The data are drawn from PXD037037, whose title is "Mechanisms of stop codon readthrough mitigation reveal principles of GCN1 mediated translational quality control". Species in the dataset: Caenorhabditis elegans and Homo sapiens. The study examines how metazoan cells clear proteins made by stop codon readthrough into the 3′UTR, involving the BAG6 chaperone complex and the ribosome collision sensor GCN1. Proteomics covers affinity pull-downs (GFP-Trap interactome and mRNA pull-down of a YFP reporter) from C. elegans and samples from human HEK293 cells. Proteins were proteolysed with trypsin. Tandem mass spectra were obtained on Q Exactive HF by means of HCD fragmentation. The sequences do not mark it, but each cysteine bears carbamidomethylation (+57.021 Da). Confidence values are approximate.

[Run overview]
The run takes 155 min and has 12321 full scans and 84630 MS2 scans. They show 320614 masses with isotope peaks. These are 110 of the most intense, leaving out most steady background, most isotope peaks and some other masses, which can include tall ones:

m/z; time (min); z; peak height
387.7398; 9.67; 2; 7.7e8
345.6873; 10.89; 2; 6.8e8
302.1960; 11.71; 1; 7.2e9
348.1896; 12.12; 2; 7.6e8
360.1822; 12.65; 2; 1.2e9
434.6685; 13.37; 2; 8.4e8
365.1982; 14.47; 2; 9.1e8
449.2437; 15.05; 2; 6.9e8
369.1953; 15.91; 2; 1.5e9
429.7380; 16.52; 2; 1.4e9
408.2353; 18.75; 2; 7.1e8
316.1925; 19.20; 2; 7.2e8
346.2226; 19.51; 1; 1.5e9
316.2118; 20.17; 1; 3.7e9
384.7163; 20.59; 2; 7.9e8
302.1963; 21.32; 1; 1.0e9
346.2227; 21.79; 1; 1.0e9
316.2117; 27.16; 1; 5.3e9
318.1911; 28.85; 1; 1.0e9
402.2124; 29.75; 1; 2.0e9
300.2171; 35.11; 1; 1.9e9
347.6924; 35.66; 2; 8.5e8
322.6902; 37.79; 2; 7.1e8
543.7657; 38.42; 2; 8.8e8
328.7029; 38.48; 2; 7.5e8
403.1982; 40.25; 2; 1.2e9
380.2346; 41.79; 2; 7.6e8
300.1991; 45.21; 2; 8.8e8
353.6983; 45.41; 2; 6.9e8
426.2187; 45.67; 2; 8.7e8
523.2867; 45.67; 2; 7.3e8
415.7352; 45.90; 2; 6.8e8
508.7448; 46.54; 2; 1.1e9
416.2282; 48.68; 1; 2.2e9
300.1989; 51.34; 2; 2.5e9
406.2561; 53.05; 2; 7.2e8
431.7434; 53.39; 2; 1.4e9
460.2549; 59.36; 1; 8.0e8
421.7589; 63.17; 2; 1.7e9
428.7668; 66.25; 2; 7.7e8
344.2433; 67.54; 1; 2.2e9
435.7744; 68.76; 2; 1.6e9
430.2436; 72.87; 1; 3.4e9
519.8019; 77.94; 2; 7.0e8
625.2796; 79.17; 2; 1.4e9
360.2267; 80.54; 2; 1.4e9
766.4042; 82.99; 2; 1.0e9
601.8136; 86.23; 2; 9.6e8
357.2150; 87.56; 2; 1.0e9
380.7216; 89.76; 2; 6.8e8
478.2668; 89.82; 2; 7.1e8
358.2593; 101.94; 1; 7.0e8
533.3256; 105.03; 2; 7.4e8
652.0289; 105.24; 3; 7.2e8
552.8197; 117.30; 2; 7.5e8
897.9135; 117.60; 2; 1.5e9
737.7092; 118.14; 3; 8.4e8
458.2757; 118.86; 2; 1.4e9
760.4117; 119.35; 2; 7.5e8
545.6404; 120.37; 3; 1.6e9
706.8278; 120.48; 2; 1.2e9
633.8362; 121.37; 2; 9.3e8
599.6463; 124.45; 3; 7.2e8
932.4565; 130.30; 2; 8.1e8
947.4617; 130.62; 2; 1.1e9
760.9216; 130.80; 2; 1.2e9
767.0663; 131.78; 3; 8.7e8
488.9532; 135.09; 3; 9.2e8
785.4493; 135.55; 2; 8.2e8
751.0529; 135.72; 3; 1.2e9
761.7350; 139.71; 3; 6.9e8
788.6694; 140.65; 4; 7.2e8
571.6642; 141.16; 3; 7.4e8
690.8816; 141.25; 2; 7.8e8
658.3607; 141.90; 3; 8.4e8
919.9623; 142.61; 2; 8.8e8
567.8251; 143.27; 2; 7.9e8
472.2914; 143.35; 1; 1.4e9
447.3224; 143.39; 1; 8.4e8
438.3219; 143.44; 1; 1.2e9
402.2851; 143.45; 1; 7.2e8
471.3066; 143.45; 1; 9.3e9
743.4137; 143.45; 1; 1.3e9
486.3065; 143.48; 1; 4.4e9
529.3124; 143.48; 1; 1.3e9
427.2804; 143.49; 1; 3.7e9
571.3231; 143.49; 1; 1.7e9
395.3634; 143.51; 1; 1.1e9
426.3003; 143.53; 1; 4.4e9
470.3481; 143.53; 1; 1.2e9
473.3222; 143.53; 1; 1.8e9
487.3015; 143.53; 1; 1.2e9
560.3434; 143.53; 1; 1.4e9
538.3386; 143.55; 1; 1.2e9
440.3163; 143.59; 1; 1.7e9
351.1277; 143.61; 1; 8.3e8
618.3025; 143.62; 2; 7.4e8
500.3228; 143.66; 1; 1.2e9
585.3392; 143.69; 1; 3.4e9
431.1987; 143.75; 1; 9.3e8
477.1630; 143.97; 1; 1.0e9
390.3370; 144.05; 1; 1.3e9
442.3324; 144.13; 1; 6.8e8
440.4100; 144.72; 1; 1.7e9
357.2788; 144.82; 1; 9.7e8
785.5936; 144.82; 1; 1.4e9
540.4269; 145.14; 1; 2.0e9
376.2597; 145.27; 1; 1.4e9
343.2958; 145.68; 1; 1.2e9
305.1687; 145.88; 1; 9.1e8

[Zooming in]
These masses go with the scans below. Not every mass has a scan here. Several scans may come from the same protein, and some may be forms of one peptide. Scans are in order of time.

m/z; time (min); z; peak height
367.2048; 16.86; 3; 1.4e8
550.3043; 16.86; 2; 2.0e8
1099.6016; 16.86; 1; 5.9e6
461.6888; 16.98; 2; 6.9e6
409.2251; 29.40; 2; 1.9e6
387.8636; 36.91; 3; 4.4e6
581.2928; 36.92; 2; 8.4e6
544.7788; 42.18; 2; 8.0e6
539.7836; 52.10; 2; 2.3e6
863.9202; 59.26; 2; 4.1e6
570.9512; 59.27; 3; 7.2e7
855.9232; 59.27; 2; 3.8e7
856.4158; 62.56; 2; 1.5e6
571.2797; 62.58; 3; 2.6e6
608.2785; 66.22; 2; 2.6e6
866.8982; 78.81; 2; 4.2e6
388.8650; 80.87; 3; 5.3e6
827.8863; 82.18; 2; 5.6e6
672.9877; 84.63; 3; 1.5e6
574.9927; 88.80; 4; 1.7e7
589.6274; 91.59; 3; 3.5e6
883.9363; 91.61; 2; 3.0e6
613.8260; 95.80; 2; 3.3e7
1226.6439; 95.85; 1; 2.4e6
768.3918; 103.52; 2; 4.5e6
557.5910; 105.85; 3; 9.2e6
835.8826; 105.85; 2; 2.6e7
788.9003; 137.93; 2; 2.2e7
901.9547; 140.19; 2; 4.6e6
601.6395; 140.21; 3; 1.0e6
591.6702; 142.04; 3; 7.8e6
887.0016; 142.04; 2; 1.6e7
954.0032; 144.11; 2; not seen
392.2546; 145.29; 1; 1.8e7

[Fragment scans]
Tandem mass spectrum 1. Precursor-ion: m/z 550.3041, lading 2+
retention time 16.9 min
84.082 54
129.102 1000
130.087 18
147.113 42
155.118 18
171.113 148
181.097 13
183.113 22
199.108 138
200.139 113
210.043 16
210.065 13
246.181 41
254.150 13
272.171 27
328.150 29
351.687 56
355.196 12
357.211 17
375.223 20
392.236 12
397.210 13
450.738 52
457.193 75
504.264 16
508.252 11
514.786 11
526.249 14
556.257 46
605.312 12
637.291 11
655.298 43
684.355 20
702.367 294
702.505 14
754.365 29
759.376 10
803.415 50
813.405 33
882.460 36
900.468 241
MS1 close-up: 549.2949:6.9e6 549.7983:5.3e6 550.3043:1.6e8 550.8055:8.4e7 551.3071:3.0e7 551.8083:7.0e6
Peak assignments:
  147.113 y1
  246.181 y2
  375.223 y3
  504.264 y4
  605.312 y5
  702.367 y6
  351.687 y6^2
  803.415 y7
  900.468 y8
  450.738 y8^2
  514.786 y9^2
  200.139 b2
  129.102 y1-H2O
  130.087 y1-NH3
  357.211 y3-H2O
  684.355 y6-H2O
  882.460 y8-H2O
  183.113 b2-NH3
  328.150 int PTE
  397.210 int PTPT
  457.193 int PTEE
  526.249 int PTPTE
  556.257 int PTEEV
  655.298 int PTPTEE
  84.082 immonium K-NH3
Likeliest peptide: AKPTPTEEVK
How sure: firm
From: PERMeable eggshell (perm-4, O44144)

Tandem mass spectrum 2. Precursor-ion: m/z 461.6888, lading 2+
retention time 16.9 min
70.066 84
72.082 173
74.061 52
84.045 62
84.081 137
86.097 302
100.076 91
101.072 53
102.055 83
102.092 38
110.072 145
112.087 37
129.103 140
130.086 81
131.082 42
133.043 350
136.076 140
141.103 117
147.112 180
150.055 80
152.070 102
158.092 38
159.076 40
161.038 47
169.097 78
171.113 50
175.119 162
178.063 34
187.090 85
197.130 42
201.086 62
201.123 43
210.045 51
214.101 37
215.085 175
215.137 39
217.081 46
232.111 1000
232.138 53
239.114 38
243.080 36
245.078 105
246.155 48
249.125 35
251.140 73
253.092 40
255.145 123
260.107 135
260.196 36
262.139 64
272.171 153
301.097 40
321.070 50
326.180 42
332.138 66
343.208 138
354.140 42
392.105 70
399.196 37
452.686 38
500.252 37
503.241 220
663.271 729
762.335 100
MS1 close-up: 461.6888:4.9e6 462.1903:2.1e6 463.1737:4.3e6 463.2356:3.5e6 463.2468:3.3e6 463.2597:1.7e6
Peak assignments:
  175.119 y1
  272.171 y2
  343.208 y3
  503.241 y4
  663.271 y5
  332.138 y5^2
  762.335 y6
  260.107 b2
  158.092 y1-NH3
  255.145 y2-NH3
  326.180 y3-NH3
  133.043 a1
  232.111 a2
  452.686 precursor-H2O^2
  141.103 int AP-CO
  169.097 int AP
  321.070 int CC
  392.105 int CCA
  70.066 immonium P
  72.082 immonium V
  112.087 immonium R-NH3
Likeliest peptide: CVCCAPR
How sure: firm
From: PERMeable eggshell (perm-4, O44144)

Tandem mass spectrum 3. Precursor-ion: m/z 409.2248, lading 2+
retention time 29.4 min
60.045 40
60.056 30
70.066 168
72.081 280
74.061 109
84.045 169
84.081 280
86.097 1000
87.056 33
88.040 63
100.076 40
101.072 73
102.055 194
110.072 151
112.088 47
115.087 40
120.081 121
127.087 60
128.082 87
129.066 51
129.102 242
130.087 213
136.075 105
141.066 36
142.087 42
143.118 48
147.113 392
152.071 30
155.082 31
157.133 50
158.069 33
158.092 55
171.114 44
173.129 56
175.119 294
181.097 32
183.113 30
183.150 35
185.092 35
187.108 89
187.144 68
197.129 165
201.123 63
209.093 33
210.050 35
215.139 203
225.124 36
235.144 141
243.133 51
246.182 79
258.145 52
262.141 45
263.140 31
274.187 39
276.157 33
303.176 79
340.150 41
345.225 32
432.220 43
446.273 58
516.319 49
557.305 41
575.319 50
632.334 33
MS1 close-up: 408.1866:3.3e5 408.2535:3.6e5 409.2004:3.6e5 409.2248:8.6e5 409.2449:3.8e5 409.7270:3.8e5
Peak assignments:
  175.119 y1
  446.273 y4
  575.319 y5
  243.133 b2
  158.092 y1-NH3
  557.305 y5-H2O
  225.124 b2-H2O
  102.055 a1
  215.139 a2
  74.061 immonium T
  84.045 immonium E-H2O
  86.097 immonium L/I
  112.088 immonium R-NH3
Likeliest peptide: EIEGTIR
How sure: speculative
From: DnaJ homolog subfamily C member 10 (dnj-27, Q9XWE1), if the peptide is right

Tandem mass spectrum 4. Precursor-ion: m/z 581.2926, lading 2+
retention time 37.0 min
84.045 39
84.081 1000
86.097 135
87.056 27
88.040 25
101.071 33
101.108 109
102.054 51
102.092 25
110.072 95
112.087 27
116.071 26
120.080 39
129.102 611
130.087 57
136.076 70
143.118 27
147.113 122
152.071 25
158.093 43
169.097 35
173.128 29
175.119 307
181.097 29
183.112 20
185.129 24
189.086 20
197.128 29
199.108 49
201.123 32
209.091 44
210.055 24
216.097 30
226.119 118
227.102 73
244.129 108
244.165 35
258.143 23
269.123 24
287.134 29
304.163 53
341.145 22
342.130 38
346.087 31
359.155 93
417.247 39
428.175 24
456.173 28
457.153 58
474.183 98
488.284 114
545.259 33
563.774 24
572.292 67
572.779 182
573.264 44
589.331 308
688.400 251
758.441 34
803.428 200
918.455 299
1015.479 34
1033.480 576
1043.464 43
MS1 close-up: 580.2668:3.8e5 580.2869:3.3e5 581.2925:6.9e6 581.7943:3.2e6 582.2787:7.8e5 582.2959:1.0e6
Peak assignments:
  175.119 y1
  304.163 y2
  417.247 y3
  488.284 y4
  589.331 y5
  688.400 y6
  803.428 y7
  918.455 y8
  1033.480 y9
  244.129 b2
  359.155 b3
  474.183 b4
  158.093 y1-NH3
  1015.479 y9-H2O
  226.119 b2-H2O
  227.102 b2-NH3
  341.145 b3-H2O
  342.130 b3-NH3
  456.173 b4-H2O
  457.153 b4-NH3
  101.108 a1
  572.292 precursor-H2O^2
  572.779 precursor-NH3^2
  173.128 int VT-CO
  183.112 int VT-H2O
  185.129 int AL
  201.123 int VT
  346.087 int DDD
  84.045 immonium E-H2O
  84.081 immonium K-NH3
  86.097 immonium L/I
  88.040 immonium D
  102.054 immonium E
  112.087 immonium R-NH3
Likeliest peptide: KDDDVTALER
How sure: firm
From: Neuropeptide-like peptide 36 (nlp-36, Q03561)

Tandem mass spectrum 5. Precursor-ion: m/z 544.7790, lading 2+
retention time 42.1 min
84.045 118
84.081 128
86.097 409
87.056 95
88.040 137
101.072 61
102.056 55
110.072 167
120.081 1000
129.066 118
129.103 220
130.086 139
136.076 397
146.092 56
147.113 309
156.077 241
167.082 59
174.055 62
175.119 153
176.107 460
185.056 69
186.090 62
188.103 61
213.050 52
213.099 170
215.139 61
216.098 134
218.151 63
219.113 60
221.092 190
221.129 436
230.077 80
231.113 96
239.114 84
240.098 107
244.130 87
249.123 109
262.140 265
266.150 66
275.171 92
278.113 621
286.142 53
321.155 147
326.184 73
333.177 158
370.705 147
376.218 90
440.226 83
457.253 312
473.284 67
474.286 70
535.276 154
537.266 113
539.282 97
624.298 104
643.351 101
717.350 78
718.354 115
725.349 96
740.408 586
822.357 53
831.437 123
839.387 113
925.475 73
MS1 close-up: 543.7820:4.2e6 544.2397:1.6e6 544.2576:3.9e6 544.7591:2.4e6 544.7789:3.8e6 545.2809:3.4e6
Peak assignments:
  175.119 y1
  457.253 y4
  643.351 y6
  740.408 y7
  370.705 y7^2
  925.475 y10
  221.092 b2
  278.113 b3
  440.226 y4-NH3
  87.056 immonium N
  136.076 immonium Y
Likeliest peptide: YGGAPSVPANR
How sure: firm
From: PERMeable eggshell (perm-4, O44144)

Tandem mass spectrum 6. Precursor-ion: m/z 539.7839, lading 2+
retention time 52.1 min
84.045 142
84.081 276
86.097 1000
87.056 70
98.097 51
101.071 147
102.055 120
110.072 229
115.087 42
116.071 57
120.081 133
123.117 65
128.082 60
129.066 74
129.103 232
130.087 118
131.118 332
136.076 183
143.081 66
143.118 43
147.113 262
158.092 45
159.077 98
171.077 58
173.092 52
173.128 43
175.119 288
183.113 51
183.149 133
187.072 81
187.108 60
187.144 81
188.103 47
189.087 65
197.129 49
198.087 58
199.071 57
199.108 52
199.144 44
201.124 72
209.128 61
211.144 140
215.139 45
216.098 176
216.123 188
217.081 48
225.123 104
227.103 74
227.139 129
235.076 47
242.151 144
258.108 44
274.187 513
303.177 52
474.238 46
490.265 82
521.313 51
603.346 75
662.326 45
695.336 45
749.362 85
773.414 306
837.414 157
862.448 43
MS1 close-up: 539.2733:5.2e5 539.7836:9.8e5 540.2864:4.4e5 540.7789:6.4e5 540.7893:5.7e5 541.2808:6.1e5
Peak assignments:
  175.119 y1
  274.187 y2
  490.265 y4
  603.346 y5
  837.414 y7
  242.151 b2
  158.092 y1-NH3
  773.414 y7-CH4SO
  474.238 y8-H2O^2
  225.123 b2-NH3
  84.045 immonium Q-NH3
  86.097 immonium L/I
  101.071 immonium Q
Likeliest peptide: LQSM[+15.9949]LTDVR
How sure: firm
From: Kinesin-like protein klp-19 (klp-19, O45935)

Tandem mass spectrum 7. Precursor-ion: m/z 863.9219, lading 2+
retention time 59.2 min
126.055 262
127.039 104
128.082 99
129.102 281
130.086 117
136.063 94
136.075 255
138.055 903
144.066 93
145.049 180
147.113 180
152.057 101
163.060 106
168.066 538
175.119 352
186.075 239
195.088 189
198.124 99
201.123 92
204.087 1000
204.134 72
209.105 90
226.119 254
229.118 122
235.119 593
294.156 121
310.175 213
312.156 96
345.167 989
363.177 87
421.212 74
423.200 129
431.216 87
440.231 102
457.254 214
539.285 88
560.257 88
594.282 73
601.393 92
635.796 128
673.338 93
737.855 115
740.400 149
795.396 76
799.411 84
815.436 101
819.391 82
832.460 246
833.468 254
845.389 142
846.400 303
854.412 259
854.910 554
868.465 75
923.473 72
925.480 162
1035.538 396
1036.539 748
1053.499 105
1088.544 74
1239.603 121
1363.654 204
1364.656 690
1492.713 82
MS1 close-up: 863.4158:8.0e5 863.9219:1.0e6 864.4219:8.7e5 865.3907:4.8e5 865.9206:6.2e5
Relative to scan 5, this peptide measures about 638.29 Da heavier. The peaks in common include that scan's y1, y4, y7 and y10.
Peak assignments:
  175.119 y1
  457.254 y4
  740.400 y7
  868.465 y9
  925.480 y10
  1088.544 y11
  1364.656 y13
  1492.713 y14
  795.396 y15^2
  235.119 b2
  363.177 b3
  635.796 b12^2
  440.231 y4-NH3
  539.285 y5-NH3
  737.855 y14-H2O^2
  345.167 b3-H2O
  854.910 precursor-H2O^2
  226.119 int GAP
  136.075 immonium Y
Likeliest peptide: HPQP[+15.9949]YYGGAPSVPANR
How sure: fair
From: PERMeable eggshell (perm-4, O44144), if the peptide is right

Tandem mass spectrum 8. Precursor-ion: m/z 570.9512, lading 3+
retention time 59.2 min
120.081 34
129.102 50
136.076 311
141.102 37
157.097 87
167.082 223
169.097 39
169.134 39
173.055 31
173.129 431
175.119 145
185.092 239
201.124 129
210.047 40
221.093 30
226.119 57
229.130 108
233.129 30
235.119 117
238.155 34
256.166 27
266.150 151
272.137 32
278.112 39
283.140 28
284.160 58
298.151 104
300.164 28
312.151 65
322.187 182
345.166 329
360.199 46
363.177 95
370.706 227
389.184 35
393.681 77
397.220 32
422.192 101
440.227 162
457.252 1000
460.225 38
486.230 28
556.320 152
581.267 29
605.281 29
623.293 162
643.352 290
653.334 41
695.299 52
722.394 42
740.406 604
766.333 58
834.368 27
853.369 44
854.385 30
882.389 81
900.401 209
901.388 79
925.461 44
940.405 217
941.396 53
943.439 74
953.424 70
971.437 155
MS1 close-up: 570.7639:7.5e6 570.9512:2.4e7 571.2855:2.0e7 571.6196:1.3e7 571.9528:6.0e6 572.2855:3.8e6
Compared with scan 5, the neutral mass is about 622.29 Da heavier. Recurring here: scan 5's y1, y4, y6, y7 and y7^2. Moved by the same mass: scan 5's b3 to 900.401 (b8 here).
Peak assignments:
  175.119 y1
  360.199 y3
  457.252 y4
  229.130 y4^2
  556.320 y5
  643.352 y6
  740.406 y7
  370.706 y7^2
  235.119 b2
  363.177 b3
  460.225 b4
  623.293 b5
  312.151 b5^2
  393.681 b6^2
  422.192 b7^2
  900.401 b8
  971.437 b9
  272.137 y2-NH3
  440.227 y4-NH3
  722.394 y7-H2O
  397.220 y8-H2O^2
  345.166 b3-H2O
  605.281 b5-H2O
  882.389 b8-H2O
  953.424 b9-H2O
  943.439 a9
  141.102 int AP-CO
  157.097 int PS-CO
  167.082 int PS-H2O
  169.097 int AP
  185.092 int PS
  221.093 int YG
  226.119 int PQ
  266.150 int PSV-H2O
  278.112 int YGG
  283.140 int PAN
  284.160 int PSV
  389.184 int QPY
  136.076 immonium Y
Likeliest peptide: HPQPYYGGAPSVPANR
How sure: firm
From: PERMeable eggshell (perm-4, O44144)

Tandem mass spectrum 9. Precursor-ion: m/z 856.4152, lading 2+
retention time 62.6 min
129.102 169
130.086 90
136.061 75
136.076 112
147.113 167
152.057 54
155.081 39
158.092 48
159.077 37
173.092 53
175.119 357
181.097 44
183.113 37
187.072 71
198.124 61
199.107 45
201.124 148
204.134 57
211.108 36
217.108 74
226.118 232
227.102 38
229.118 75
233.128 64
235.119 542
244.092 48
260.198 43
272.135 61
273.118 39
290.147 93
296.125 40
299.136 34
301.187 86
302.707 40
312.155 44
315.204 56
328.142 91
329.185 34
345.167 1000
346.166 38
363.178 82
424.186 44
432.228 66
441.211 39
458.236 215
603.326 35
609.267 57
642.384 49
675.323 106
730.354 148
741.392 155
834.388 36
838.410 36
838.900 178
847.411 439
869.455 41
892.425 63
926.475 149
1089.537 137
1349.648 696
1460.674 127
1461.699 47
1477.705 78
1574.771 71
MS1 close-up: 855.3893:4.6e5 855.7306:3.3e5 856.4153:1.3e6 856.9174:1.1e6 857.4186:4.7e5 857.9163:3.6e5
Relative to scan 8, the neutral mass is about 0.98 Da heavier. Recurring here: scan 8's b2, b3 and y1. Shifted by that mass: scan 8's y4 to 458.236, y7 to 741.392.
Peak assignments:
  175.119 y1
  290.147 y2
  458.236 y4
  741.392 y7
  869.455 y9
  926.475 y10
  1089.537 y11
  1349.648 y13
  675.323 y13^2
  1477.705 y14
  1574.771 y15
  235.119 b2
  363.178 b3
  158.092 y1-NH3
  272.135 y2-H2O
  273.118 y2-NH3
  441.211 y4-NH3
  1460.674 y14-NH3
  730.354 y14-H2O^2
  217.108 b2-H2O
  345.167 b3-H2O
  847.411 precursor-H2O^2
  159.077 int AN[+0.9840]-CO
  187.072 int AN[+0.9840]
  198.124 int PQ-CO
  226.118 int PQ
  424.186 int PYY
  609.267 int PYYGGA
  136.076 immonium Y
Likeliest peptide: HPQPYYGGAPSVPAN[+0.9840]R
How sure: firm
From: PERMeable eggshell (perm-4, O44144)

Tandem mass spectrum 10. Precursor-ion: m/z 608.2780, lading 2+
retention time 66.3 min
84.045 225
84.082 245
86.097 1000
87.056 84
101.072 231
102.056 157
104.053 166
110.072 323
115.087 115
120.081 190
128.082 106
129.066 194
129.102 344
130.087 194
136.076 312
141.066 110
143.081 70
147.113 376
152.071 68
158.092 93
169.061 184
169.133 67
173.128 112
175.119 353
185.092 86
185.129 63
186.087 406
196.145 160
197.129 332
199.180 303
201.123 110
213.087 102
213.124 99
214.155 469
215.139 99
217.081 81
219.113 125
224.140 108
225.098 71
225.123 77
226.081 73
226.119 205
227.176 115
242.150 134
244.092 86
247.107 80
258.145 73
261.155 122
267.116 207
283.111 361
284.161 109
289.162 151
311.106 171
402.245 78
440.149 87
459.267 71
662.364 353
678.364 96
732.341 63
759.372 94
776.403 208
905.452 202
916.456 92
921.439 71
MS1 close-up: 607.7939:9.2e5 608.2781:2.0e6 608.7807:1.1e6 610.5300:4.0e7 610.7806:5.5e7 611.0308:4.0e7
Peak assignments:
  175.119 y1
  289.162 y2
  402.245 y3
  662.364 y5
  776.403 y6
  905.452 y7
  311.106 b2
  440.149 b3
  158.092 y1-NH3
  759.372 y6-NH3
  247.107 b2-CH4SO
  283.111 a2
  84.045 immonium E-H2O
  86.097 immonium L/I
  87.056 immonium N
  102.056 immonium E
  104.053 immonium M
  136.076 immonium Y
Likeliest peptide: M[+15.9949]YENPYINR
How sure: firm
From: Probable NADH dehydrogenase [ubiquinone] 1 alpha subcomplex subunit 5 (ndua-5, Q18359)

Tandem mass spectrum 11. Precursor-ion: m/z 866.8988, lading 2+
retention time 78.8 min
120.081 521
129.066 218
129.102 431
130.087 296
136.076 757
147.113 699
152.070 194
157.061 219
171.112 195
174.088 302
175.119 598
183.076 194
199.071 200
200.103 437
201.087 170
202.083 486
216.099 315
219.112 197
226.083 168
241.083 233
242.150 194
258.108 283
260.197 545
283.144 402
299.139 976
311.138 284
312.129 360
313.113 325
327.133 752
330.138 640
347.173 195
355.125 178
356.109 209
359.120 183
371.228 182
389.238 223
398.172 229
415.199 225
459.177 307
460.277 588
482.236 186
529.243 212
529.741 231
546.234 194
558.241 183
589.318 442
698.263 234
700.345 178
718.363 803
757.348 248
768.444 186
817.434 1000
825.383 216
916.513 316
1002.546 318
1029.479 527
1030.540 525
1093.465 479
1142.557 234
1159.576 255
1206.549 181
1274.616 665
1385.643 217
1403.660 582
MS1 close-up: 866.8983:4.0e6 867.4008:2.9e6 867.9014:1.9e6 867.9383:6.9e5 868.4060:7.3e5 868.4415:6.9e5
Peak assignments:
  147.113 y1
  260.197 y2
  389.238 y3
  460.277 y4
  589.318 y5
  718.363 y6
  817.434 y7
  916.513 y8
  1030.540 y9
  1159.576 y10
  1274.616 y11
  1403.660 y12
  202.083 b2
  330.138 b3
  459.177 b4
  129.102 y1-H2O
  130.087 y1-NH3
  371.228 y3-H2O
  700.345 y6-H2O
  1142.557 y10-NH3
  1385.643 y12-H2O
  757.348 y13-H2O^2
  312.129 b3-H2O
  313.113 b3-NH3
  174.088 a2
  183.076 int EA-H2O
  201.087 int EA
  216.099 int SQ
  258.108 int QE
  359.120 int DEN
Likeliest peptide: NSQEDENVVEEAELK
How sure: firm
From: Presenilin sel-12 (sel-12, P52166)

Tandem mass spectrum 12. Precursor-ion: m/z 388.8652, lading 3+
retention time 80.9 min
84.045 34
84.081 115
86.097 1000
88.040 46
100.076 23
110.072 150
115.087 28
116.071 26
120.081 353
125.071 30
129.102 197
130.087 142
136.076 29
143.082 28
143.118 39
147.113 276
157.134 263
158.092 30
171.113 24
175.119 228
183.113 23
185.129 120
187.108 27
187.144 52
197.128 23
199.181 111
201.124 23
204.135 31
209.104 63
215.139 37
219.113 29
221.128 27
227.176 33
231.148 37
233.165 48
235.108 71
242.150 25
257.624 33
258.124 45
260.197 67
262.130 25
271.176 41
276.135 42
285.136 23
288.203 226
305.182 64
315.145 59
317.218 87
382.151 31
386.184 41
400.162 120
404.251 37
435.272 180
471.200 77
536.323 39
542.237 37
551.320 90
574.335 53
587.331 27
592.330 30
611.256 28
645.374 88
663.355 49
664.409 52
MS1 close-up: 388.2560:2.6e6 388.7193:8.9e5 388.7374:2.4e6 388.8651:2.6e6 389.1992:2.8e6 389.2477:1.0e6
Peak assignments:
  175.119 y1
  288.203 y2
  435.272 y3
  536.323 y4
  400.162 b3
  471.200 b4
  542.237 b5
  158.092 y1-NH3
  271.176 y2-NH3
  382.151 b3-H2O
  611.256 b6-H2O
  88.040 a1
  235.108 a2
  115.087 int AA-CO
  143.082 int AA
  209.104 int HA
  285.136 int FH
  86.097 immonium L/I
  110.072 immonium H
  120.081 immonium F
Likeliest peptide: DFHAASTFIR
How sure: firm
From: DnaJ homolog subfamily C member 10 (dnj-27, Q9XWE1)

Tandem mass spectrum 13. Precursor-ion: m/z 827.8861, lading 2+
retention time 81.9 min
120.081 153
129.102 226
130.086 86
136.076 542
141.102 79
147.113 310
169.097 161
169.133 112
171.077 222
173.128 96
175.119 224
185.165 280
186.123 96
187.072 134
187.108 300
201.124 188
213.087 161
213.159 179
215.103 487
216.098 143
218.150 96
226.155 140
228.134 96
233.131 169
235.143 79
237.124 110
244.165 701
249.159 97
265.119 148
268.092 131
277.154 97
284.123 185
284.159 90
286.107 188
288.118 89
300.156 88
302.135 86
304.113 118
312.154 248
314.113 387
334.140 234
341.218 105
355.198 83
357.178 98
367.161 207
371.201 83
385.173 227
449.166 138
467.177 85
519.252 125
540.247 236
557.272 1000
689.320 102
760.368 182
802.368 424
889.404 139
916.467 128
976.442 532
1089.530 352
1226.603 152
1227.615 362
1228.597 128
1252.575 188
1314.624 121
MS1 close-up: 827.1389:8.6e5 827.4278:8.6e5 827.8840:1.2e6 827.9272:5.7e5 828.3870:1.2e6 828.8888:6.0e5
Peak assignments:
  147.113 y1
  244.165 y2
  689.320 y5
  760.368 y6
  889.404 y7
  976.442 y8
  1089.530 y9
  1252.575 y10
  215.103 b2
  302.135 b3
  129.102 y1-H2O
  130.086 y1-NH3
  226.155 y2-H2O
  355.198 y3-H2O
  557.272 y4-H2O
  284.123 b3-H2O
  385.173 b4-H2O
  187.108 a2
  173.128 int LS-CO
  201.124 int LS
  237.124 int TY-CO
  249.159 int YL-CO
  265.119 int TY
  277.154 int YL
  288.118 int SEA
  304.113 int DST
  467.177 int DSTY
  136.076 immonium Y
Likeliest peptide: VDSTYLSEANW[+15.9949]EPK
How sure: fair
From: PERMeable eggshell (perm-4, O44144), if the peptide is right

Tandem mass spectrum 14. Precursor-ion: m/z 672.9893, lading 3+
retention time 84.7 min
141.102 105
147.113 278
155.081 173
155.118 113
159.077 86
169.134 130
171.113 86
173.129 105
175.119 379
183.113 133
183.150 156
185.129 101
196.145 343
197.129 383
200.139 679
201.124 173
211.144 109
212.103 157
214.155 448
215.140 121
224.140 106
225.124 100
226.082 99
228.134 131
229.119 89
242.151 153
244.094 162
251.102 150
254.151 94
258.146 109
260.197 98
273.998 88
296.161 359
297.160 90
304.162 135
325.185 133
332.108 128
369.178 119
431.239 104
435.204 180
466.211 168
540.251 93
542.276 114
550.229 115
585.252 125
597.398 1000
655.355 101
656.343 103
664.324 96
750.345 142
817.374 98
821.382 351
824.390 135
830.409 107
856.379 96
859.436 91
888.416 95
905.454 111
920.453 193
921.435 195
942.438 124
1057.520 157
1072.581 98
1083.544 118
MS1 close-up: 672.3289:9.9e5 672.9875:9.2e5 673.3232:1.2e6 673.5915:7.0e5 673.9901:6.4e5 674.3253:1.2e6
Peak assignments:
  147.113 y1
  435.204 y3
  550.229 y4
  750.345 y6
  821.382 y7
  920.453 y8
  1057.520 y9
  817.374 y14^2
  888.416 y16^2
  242.151 b2
  258.146 y2-NH3
  224.140 b2-H2O
  225.124 b2-NH3
  296.161 b3-NH3
  942.438 b9-H2O
  540.251 b10-H2O^2
  214.155 a2
Likeliest peptide: QIAAFDENAHVASIDCQK
How sure: firm
From: DnaJ homolog subfamily C member 10 (dnj-27, Q9XWE1)

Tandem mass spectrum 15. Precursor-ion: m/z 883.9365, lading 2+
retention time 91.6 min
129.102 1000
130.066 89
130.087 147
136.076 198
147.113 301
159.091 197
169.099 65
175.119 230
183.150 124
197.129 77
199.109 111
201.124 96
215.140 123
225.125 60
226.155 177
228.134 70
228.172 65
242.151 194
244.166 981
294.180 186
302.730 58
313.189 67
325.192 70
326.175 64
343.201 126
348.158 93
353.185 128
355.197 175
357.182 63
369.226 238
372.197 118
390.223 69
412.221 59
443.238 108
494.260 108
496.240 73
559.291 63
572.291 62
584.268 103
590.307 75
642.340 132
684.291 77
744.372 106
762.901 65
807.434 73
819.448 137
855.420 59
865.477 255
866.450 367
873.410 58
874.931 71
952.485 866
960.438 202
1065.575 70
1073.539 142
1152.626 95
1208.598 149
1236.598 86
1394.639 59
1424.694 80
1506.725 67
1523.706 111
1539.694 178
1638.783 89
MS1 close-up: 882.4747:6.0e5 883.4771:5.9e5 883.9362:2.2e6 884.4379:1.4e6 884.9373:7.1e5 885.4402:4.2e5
Peak assignments:
  147.113 y1
  244.166 y2
  559.291 y4
  744.372 y6
  873.410 y7
  960.438 y8
  1073.539 y9
  1236.598 y10
  1424.694 y12
  1539.694 y13
  1638.783 y14
  228.172 b2
  343.201 b3
  807.434 b7
  1208.598 b11
  1394.639 b12
  1523.706 b13
  129.102 y1-H2O
  130.087 y1-NH3
  226.155 y2-H2O
  355.197 y3-H2O
  855.420 y7-H2O
  325.192 b3-H2O
  326.175 b3-NH3
  412.221 b4-H2O
  874.931 precursor-H2O^2
  136.076 immonium Y
  159.091 immonium W
Likeliest peptide: KVDSTYLSEANWEPK
How sure: firm
From: PERMeable eggshell (perm-4, O44144)

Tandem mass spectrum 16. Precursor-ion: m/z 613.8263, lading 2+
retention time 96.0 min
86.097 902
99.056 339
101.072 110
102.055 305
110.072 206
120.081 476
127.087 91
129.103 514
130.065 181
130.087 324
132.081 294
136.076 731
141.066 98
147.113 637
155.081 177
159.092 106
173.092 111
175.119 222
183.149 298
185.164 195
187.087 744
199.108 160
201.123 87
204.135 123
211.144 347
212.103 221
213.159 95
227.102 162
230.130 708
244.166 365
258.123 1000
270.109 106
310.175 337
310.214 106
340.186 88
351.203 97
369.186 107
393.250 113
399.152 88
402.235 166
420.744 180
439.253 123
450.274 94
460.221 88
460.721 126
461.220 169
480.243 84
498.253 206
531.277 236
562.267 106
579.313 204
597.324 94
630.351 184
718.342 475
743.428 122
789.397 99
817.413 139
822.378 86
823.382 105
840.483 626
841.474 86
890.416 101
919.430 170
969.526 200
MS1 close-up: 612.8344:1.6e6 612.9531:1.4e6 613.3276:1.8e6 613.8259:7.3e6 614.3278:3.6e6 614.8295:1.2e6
Peak assignments:
  147.113 y1
  244.166 y2
  402.235 y4
  531.277 y5
  630.351 y6
  743.428 y7
  840.483 y8
  420.744 y8^2
  969.526 y9
  258.123 b2
  129.103 y1-H2O
  130.087 y1-NH3
  230.130 a2
  310.214 int PLV
  340.186 int EPL
  439.253 int EPLV
  597.324 int PLVESA
  86.097 immonium L/I
  102.055 immonium E
  159.092 immonium W
Likeliest peptide: AWEPLVESAPK
How sure: firm
From: Probable NADH dehydrogenase [ubiquinone] 1 alpha subcomplex subunit 5 (ndua-5, Q18359)

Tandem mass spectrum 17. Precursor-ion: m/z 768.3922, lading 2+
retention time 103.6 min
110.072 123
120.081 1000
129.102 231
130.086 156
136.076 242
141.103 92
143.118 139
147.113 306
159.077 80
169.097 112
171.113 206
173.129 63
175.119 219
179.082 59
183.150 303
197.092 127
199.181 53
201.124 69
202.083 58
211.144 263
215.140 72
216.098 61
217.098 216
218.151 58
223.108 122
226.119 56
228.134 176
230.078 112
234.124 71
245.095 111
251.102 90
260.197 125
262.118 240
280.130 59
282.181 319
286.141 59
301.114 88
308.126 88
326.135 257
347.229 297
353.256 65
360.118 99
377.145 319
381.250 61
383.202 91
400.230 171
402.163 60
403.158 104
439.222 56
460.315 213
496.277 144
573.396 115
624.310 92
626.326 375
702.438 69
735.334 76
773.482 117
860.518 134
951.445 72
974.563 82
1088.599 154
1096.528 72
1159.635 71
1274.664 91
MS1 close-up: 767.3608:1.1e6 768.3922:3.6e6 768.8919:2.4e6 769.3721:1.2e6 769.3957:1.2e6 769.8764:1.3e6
Peak assignments:
  147.113 y1
  260.197 y2
  347.229 y3
  460.315 y4
  573.396 y5
  702.438 y6
  773.482 y7
  860.518 y8
  974.563 y9
  1088.599 y10
  1159.635 y11
  1274.664 y12
  262.118 b2
  377.145 b3
  129.102 y1-H2O
  130.086 y1-NH3
  245.095 b2-NH3
  360.118 b3-NH3
  234.124 a2
  301.114 int NDA
  402.163 int NSAE
  120.081 immonium F
Likeliest peptide: FNDANNSAEILSLK
How sure: firm
From: Kinesin-like protein klp-19 (klp-19, O45935)

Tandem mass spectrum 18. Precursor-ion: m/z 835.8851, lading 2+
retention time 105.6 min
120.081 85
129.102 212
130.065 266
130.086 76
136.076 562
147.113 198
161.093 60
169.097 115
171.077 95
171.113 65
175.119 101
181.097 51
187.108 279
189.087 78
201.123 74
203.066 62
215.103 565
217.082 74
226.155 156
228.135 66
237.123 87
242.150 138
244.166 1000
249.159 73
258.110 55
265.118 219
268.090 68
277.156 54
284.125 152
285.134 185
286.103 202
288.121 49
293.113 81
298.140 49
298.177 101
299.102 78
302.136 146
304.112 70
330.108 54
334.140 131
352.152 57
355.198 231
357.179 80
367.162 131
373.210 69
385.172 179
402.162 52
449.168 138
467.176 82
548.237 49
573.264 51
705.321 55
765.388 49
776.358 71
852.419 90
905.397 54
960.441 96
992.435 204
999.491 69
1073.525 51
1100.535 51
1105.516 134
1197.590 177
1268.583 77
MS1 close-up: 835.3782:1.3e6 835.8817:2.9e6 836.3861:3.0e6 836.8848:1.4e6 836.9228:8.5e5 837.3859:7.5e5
Peak assignments:
  147.113 y1
  244.166 y2
  373.210 y3
  705.321 y5
  776.358 y6
  905.397 y7
  992.435 y8
  1105.516 y9
  1268.583 y10
  215.103 b2
  302.136 b3
  129.102 y1-H2O
  130.086 y1-NH3
  226.155 y2-H2O
  355.198 y3-H2O
  573.264 y4-H2O
  284.125 b3-H2O
  385.172 b4-H2O
  548.237 b5-H2O
  187.108 a2
  161.093 int ST-CO
  171.077 int ST-H2O
  189.087 int ST
  201.123 int LS
  203.066 int DS
  217.082 int SE
  237.123 int TY-CO
  249.159 int YL-CO
  265.118 int TY
  277.156 int YL
  286.103 int DST-H2O
  288.121 int SEA
  304.112 int DST
  334.140 int STY-H2O
  352.152 int STY
  402.162 int SEAN
  467.176 int DSTY
  136.076 immonium Y
Likeliest peptide: VDSTYLSEANW[+31.9898]EPK
How sure: good
From: PERMeable eggshell (perm-4, O44144)

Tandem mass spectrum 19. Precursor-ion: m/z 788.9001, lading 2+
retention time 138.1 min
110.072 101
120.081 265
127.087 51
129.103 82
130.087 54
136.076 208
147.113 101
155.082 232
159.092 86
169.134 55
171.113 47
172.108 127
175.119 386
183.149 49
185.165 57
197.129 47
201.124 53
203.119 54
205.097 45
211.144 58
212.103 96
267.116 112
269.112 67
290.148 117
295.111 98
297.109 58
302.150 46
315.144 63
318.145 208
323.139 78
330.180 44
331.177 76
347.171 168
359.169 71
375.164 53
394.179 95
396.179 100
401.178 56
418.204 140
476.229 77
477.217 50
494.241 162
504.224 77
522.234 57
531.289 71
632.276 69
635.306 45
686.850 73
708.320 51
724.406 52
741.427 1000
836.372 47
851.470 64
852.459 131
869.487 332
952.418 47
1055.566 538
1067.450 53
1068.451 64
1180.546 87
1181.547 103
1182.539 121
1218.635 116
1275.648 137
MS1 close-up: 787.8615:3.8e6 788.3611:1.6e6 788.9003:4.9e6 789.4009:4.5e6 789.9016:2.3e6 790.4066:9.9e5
Peak assignments:
  175.119 y1
  290.148 y2
  418.204 y3
  531.289 y4
  741.427 y6
  869.487 y7
  1055.566 y8
  1218.635 y9
  1275.648 y10
  686.850 y11^2
  205.097 b2
  302.150 b3
  359.169 b4
  522.234 b5
  708.320 b6
  836.372 b7
  401.178 y3-NH3
  724.406 y6-NH3
  851.470 y7-H2O
  852.459 y7-NH3
  504.224 b5-H2O
  331.177 a4
  494.241 a5
  127.087 int GP-CO
  155.082 int GP
  183.149 int PL-CO
  211.144 int PL
  212.103 int GPG
  315.144 int WQ
  318.145 int PGY
  375.164 int GPGY
  120.081 immonium F
  136.076 immonium Y
  159.092 immonium W
Likeliest peptide: FGPGYWQPLIQDR
How sure: firm
From: PERMeable eggshell (perm-4, O44144)

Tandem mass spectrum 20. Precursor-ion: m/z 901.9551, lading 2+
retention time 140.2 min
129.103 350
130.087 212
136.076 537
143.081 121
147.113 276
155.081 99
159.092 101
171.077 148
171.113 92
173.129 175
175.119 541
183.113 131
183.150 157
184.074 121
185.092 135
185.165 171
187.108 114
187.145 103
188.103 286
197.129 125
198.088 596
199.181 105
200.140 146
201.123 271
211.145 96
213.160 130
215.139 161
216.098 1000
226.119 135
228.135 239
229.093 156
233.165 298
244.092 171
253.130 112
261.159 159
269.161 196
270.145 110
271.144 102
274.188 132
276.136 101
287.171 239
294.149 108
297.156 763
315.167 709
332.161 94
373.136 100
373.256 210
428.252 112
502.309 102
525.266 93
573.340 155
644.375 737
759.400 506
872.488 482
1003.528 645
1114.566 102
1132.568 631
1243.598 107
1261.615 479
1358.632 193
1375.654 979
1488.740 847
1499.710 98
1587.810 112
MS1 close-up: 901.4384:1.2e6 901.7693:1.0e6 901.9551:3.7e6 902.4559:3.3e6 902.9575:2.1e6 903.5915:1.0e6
Peak assignments:
  175.119 y1
  274.188 y2
  373.256 y3
  573.340 y5
  644.375 y6
  759.400 y7
  872.488 y8
  1003.528 y9
  1132.568 y10
  1261.615 y11
  1375.654 y12
  1488.740 y13
  1587.810 y14
  216.098 b2
  315.167 b3
  428.252 b4
  1114.566 y10-H2O
  1243.598 y11-H2O
  1358.632 y12-NH3
  198.088 b2-H2O
  297.156 b3-H2O
  525.266 b5-NH3
  188.103 a2
  287.171 a3
  143.081 int AA
  173.129 int TV-CO
  183.113 int TV-H2O
  185.165 int VL-CO
  200.140 int LN-CO
  201.123 int TV
  213.160 int VL
  228.135 int LN
  244.092 int NE
  373.136 int NEE
Likeliest peptide: NTVLNEEMLDAAEVVR
How sure: firm
From: Kinesin-like protein klp-19 (klp-19, O45935)

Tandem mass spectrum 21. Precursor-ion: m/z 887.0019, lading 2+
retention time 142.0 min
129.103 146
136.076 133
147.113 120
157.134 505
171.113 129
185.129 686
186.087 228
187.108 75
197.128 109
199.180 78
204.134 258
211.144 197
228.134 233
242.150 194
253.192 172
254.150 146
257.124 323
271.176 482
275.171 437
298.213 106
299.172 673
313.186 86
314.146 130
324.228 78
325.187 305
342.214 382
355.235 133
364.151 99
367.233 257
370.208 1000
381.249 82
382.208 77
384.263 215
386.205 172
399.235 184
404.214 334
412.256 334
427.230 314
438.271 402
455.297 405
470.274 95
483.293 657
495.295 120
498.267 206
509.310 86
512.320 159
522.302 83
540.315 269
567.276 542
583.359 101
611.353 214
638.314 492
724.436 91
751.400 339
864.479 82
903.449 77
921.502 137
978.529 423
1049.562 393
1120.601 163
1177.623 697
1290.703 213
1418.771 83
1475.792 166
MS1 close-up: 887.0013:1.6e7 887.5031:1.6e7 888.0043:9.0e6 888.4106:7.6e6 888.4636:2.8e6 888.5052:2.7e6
Peak assignments:
  147.113 y1
  204.134 y2
  275.171 y3
  404.214 y4
  567.276 y5
  638.314 y6
  751.400 y7
  864.479 y8
  921.502 y9
  978.529 y10
  1049.562 y11
  1120.601 y12
  1177.623 y13
  1290.703 y14
  1418.771 y16
  1475.792 y17
  185.129 b2
  298.213 b3
  355.235 b4
  412.256 b5
  483.293 b6
  724.436 b9
  129.103 y1-H2O
  187.108 y2-NH3
  386.205 y4-H2O
  157.134 a2
  384.263 a5
  455.297 a6
  171.113 int IG
  186.087 int GGA
  228.134 int IGG
  242.150 int GAL
  257.124 int GAAG
  299.172 int IGGA
  313.186 int ALGA
  364.151 int AYE
  136.076 immonium Y
Likeliest peptide: ALIGGALGAAGGILAYEAGK
How sure: firm
From: CX domain-containing protein (pqn-83, Q9U2K1)

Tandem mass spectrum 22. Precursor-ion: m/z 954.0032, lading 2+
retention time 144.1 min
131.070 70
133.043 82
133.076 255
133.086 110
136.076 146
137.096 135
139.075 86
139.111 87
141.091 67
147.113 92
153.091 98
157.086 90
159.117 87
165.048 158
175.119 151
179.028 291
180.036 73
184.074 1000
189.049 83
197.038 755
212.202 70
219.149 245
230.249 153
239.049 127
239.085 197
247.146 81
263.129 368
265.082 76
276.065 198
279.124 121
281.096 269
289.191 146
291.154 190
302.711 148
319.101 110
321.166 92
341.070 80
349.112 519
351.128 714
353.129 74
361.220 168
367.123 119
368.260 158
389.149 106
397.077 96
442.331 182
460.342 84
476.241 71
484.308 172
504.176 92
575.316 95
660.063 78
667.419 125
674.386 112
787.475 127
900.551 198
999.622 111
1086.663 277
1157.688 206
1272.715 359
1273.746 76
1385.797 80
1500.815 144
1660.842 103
Peak assignments:
  175.119 y1
  361.220 y3
  476.241 y4
  575.316 y5
  674.386 y6
  787.475 y7
  900.551 y8
  999.622 y9
  1086.663 y10
  1157.688 y11
  1272.715 y12
  1385.797 y13
  1500.815 y14
  1660.842 y15
  247.146 b2
  219.149 a2
  389.149 int CDL
  504.176 int CDLD
  133.043 immonium C(cam)
Likeliest peptide: FVCDLDASVLLVVDSVR
How sure: firm
From: PERMeable eggshell (perm-4, O44144)

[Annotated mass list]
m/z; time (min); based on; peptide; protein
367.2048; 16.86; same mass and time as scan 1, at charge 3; AKPTPTEEVK; perm-4
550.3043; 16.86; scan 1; AKPTPTEEVK; perm-4
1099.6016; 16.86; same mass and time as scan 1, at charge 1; AKPTPTEEVK; perm-4
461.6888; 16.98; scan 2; CVCCAPR; perm-4
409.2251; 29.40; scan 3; EIEGTIR (only a guess); dnj-27, if the peptide is right
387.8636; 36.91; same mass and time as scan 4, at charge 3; KDDDVTALER; nlp-36
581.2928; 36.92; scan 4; KDDDVTALER; nlp-36
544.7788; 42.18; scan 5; YGGAPSVPANR; perm-4
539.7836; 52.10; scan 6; LQSM[+15.9949]LTDVR; klp-19
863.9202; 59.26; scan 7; HPQP[+15.9949]YYGGAPSVPANR (uncertain); perm-4, if the peptide is right
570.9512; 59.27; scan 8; HPQPYYGGAPSVPANR; perm-4
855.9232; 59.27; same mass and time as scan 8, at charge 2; HPQPYYGGAPSVPANR; perm-4
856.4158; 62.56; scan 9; HPQPYYGGAPSVPAN[+0.9840]R; perm-4
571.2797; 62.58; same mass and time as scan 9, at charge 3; HPQPYYGGAPSVPAN[+0.9840]R; perm-4
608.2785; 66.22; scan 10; M[+15.9949]YENPYINR; ndua-5
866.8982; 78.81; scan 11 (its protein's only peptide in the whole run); NSQEDENVVEEAELK; sel-12 (rests on one peptide)
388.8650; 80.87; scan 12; DFHAASTFIR; dnj-27
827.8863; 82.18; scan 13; VDSTYLSEANW[+15.9949]EPK (uncertain); perm-4, if the peptide is right
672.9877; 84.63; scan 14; QIAAFDENAHVASIDCQK; dnj-27
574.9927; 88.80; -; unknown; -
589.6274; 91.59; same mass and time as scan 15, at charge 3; KVDSTYLSEANWEPK; perm-4
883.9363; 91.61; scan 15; KVDSTYLSEANWEPK; perm-4
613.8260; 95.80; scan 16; AWEPLVESAPK; ndua-5
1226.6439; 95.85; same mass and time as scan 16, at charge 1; AWEPLVESAPK; ndua-5
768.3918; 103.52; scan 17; FNDANNSAEILSLK; klp-19
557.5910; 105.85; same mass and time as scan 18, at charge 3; VDSTYLSEANW[+31.9898]EPK; perm-4
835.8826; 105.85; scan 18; VDSTYLSEANW[+31.9898]EPK; perm-4
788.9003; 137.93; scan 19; FGPGYWQPLIQDR; perm-4
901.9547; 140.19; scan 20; NTVLNEEMLDAAEVVR; klp-19
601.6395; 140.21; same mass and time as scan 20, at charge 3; NTVLNEEMLDAAEVVR; klp-19
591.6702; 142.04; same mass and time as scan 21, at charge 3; ALIGGALGAAGGILAYEAGK; pqn-83
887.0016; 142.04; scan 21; ALIGGALGAAGGILAYEAGK; pqn-83
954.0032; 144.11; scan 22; FVCDLDASVLLVVDSVR; perm-4
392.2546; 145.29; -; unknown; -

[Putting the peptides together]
- Scans 1, 2, 5, 8, 9, 15, 18, 19 and 22: 8 peptides of PERMeable eggshell (perm-4, O44144). These scans cover residues 18-27, 57-86, 91-106, 188-202 and 210-216 of its 331 residues. Scans 7 and 13 may belong here too.
- Scans 6, 17 and 20: 3 peptides of Kinesin-like protein klp-19 (klp-19, O45935). These scans cover residues 371-384 and 425-449 of its 1083 residues.
- Scans 10 and 16: 2 peptides of Probable NADH dehydrogenase [ubiquinone] 1 alpha subcomplex subunit 5 (ndua-5, Q18359). These scans cover residues 19-27 and 133-143 of its 150 residues.
- Scans 12 and 14: 2 peptides of DnaJ homolog subfamily C member 10 (dnj-27, Q9XWE1). These scans cover residues 424-433 and 597-614 of its 788 residues. Scan 3 may belong here too.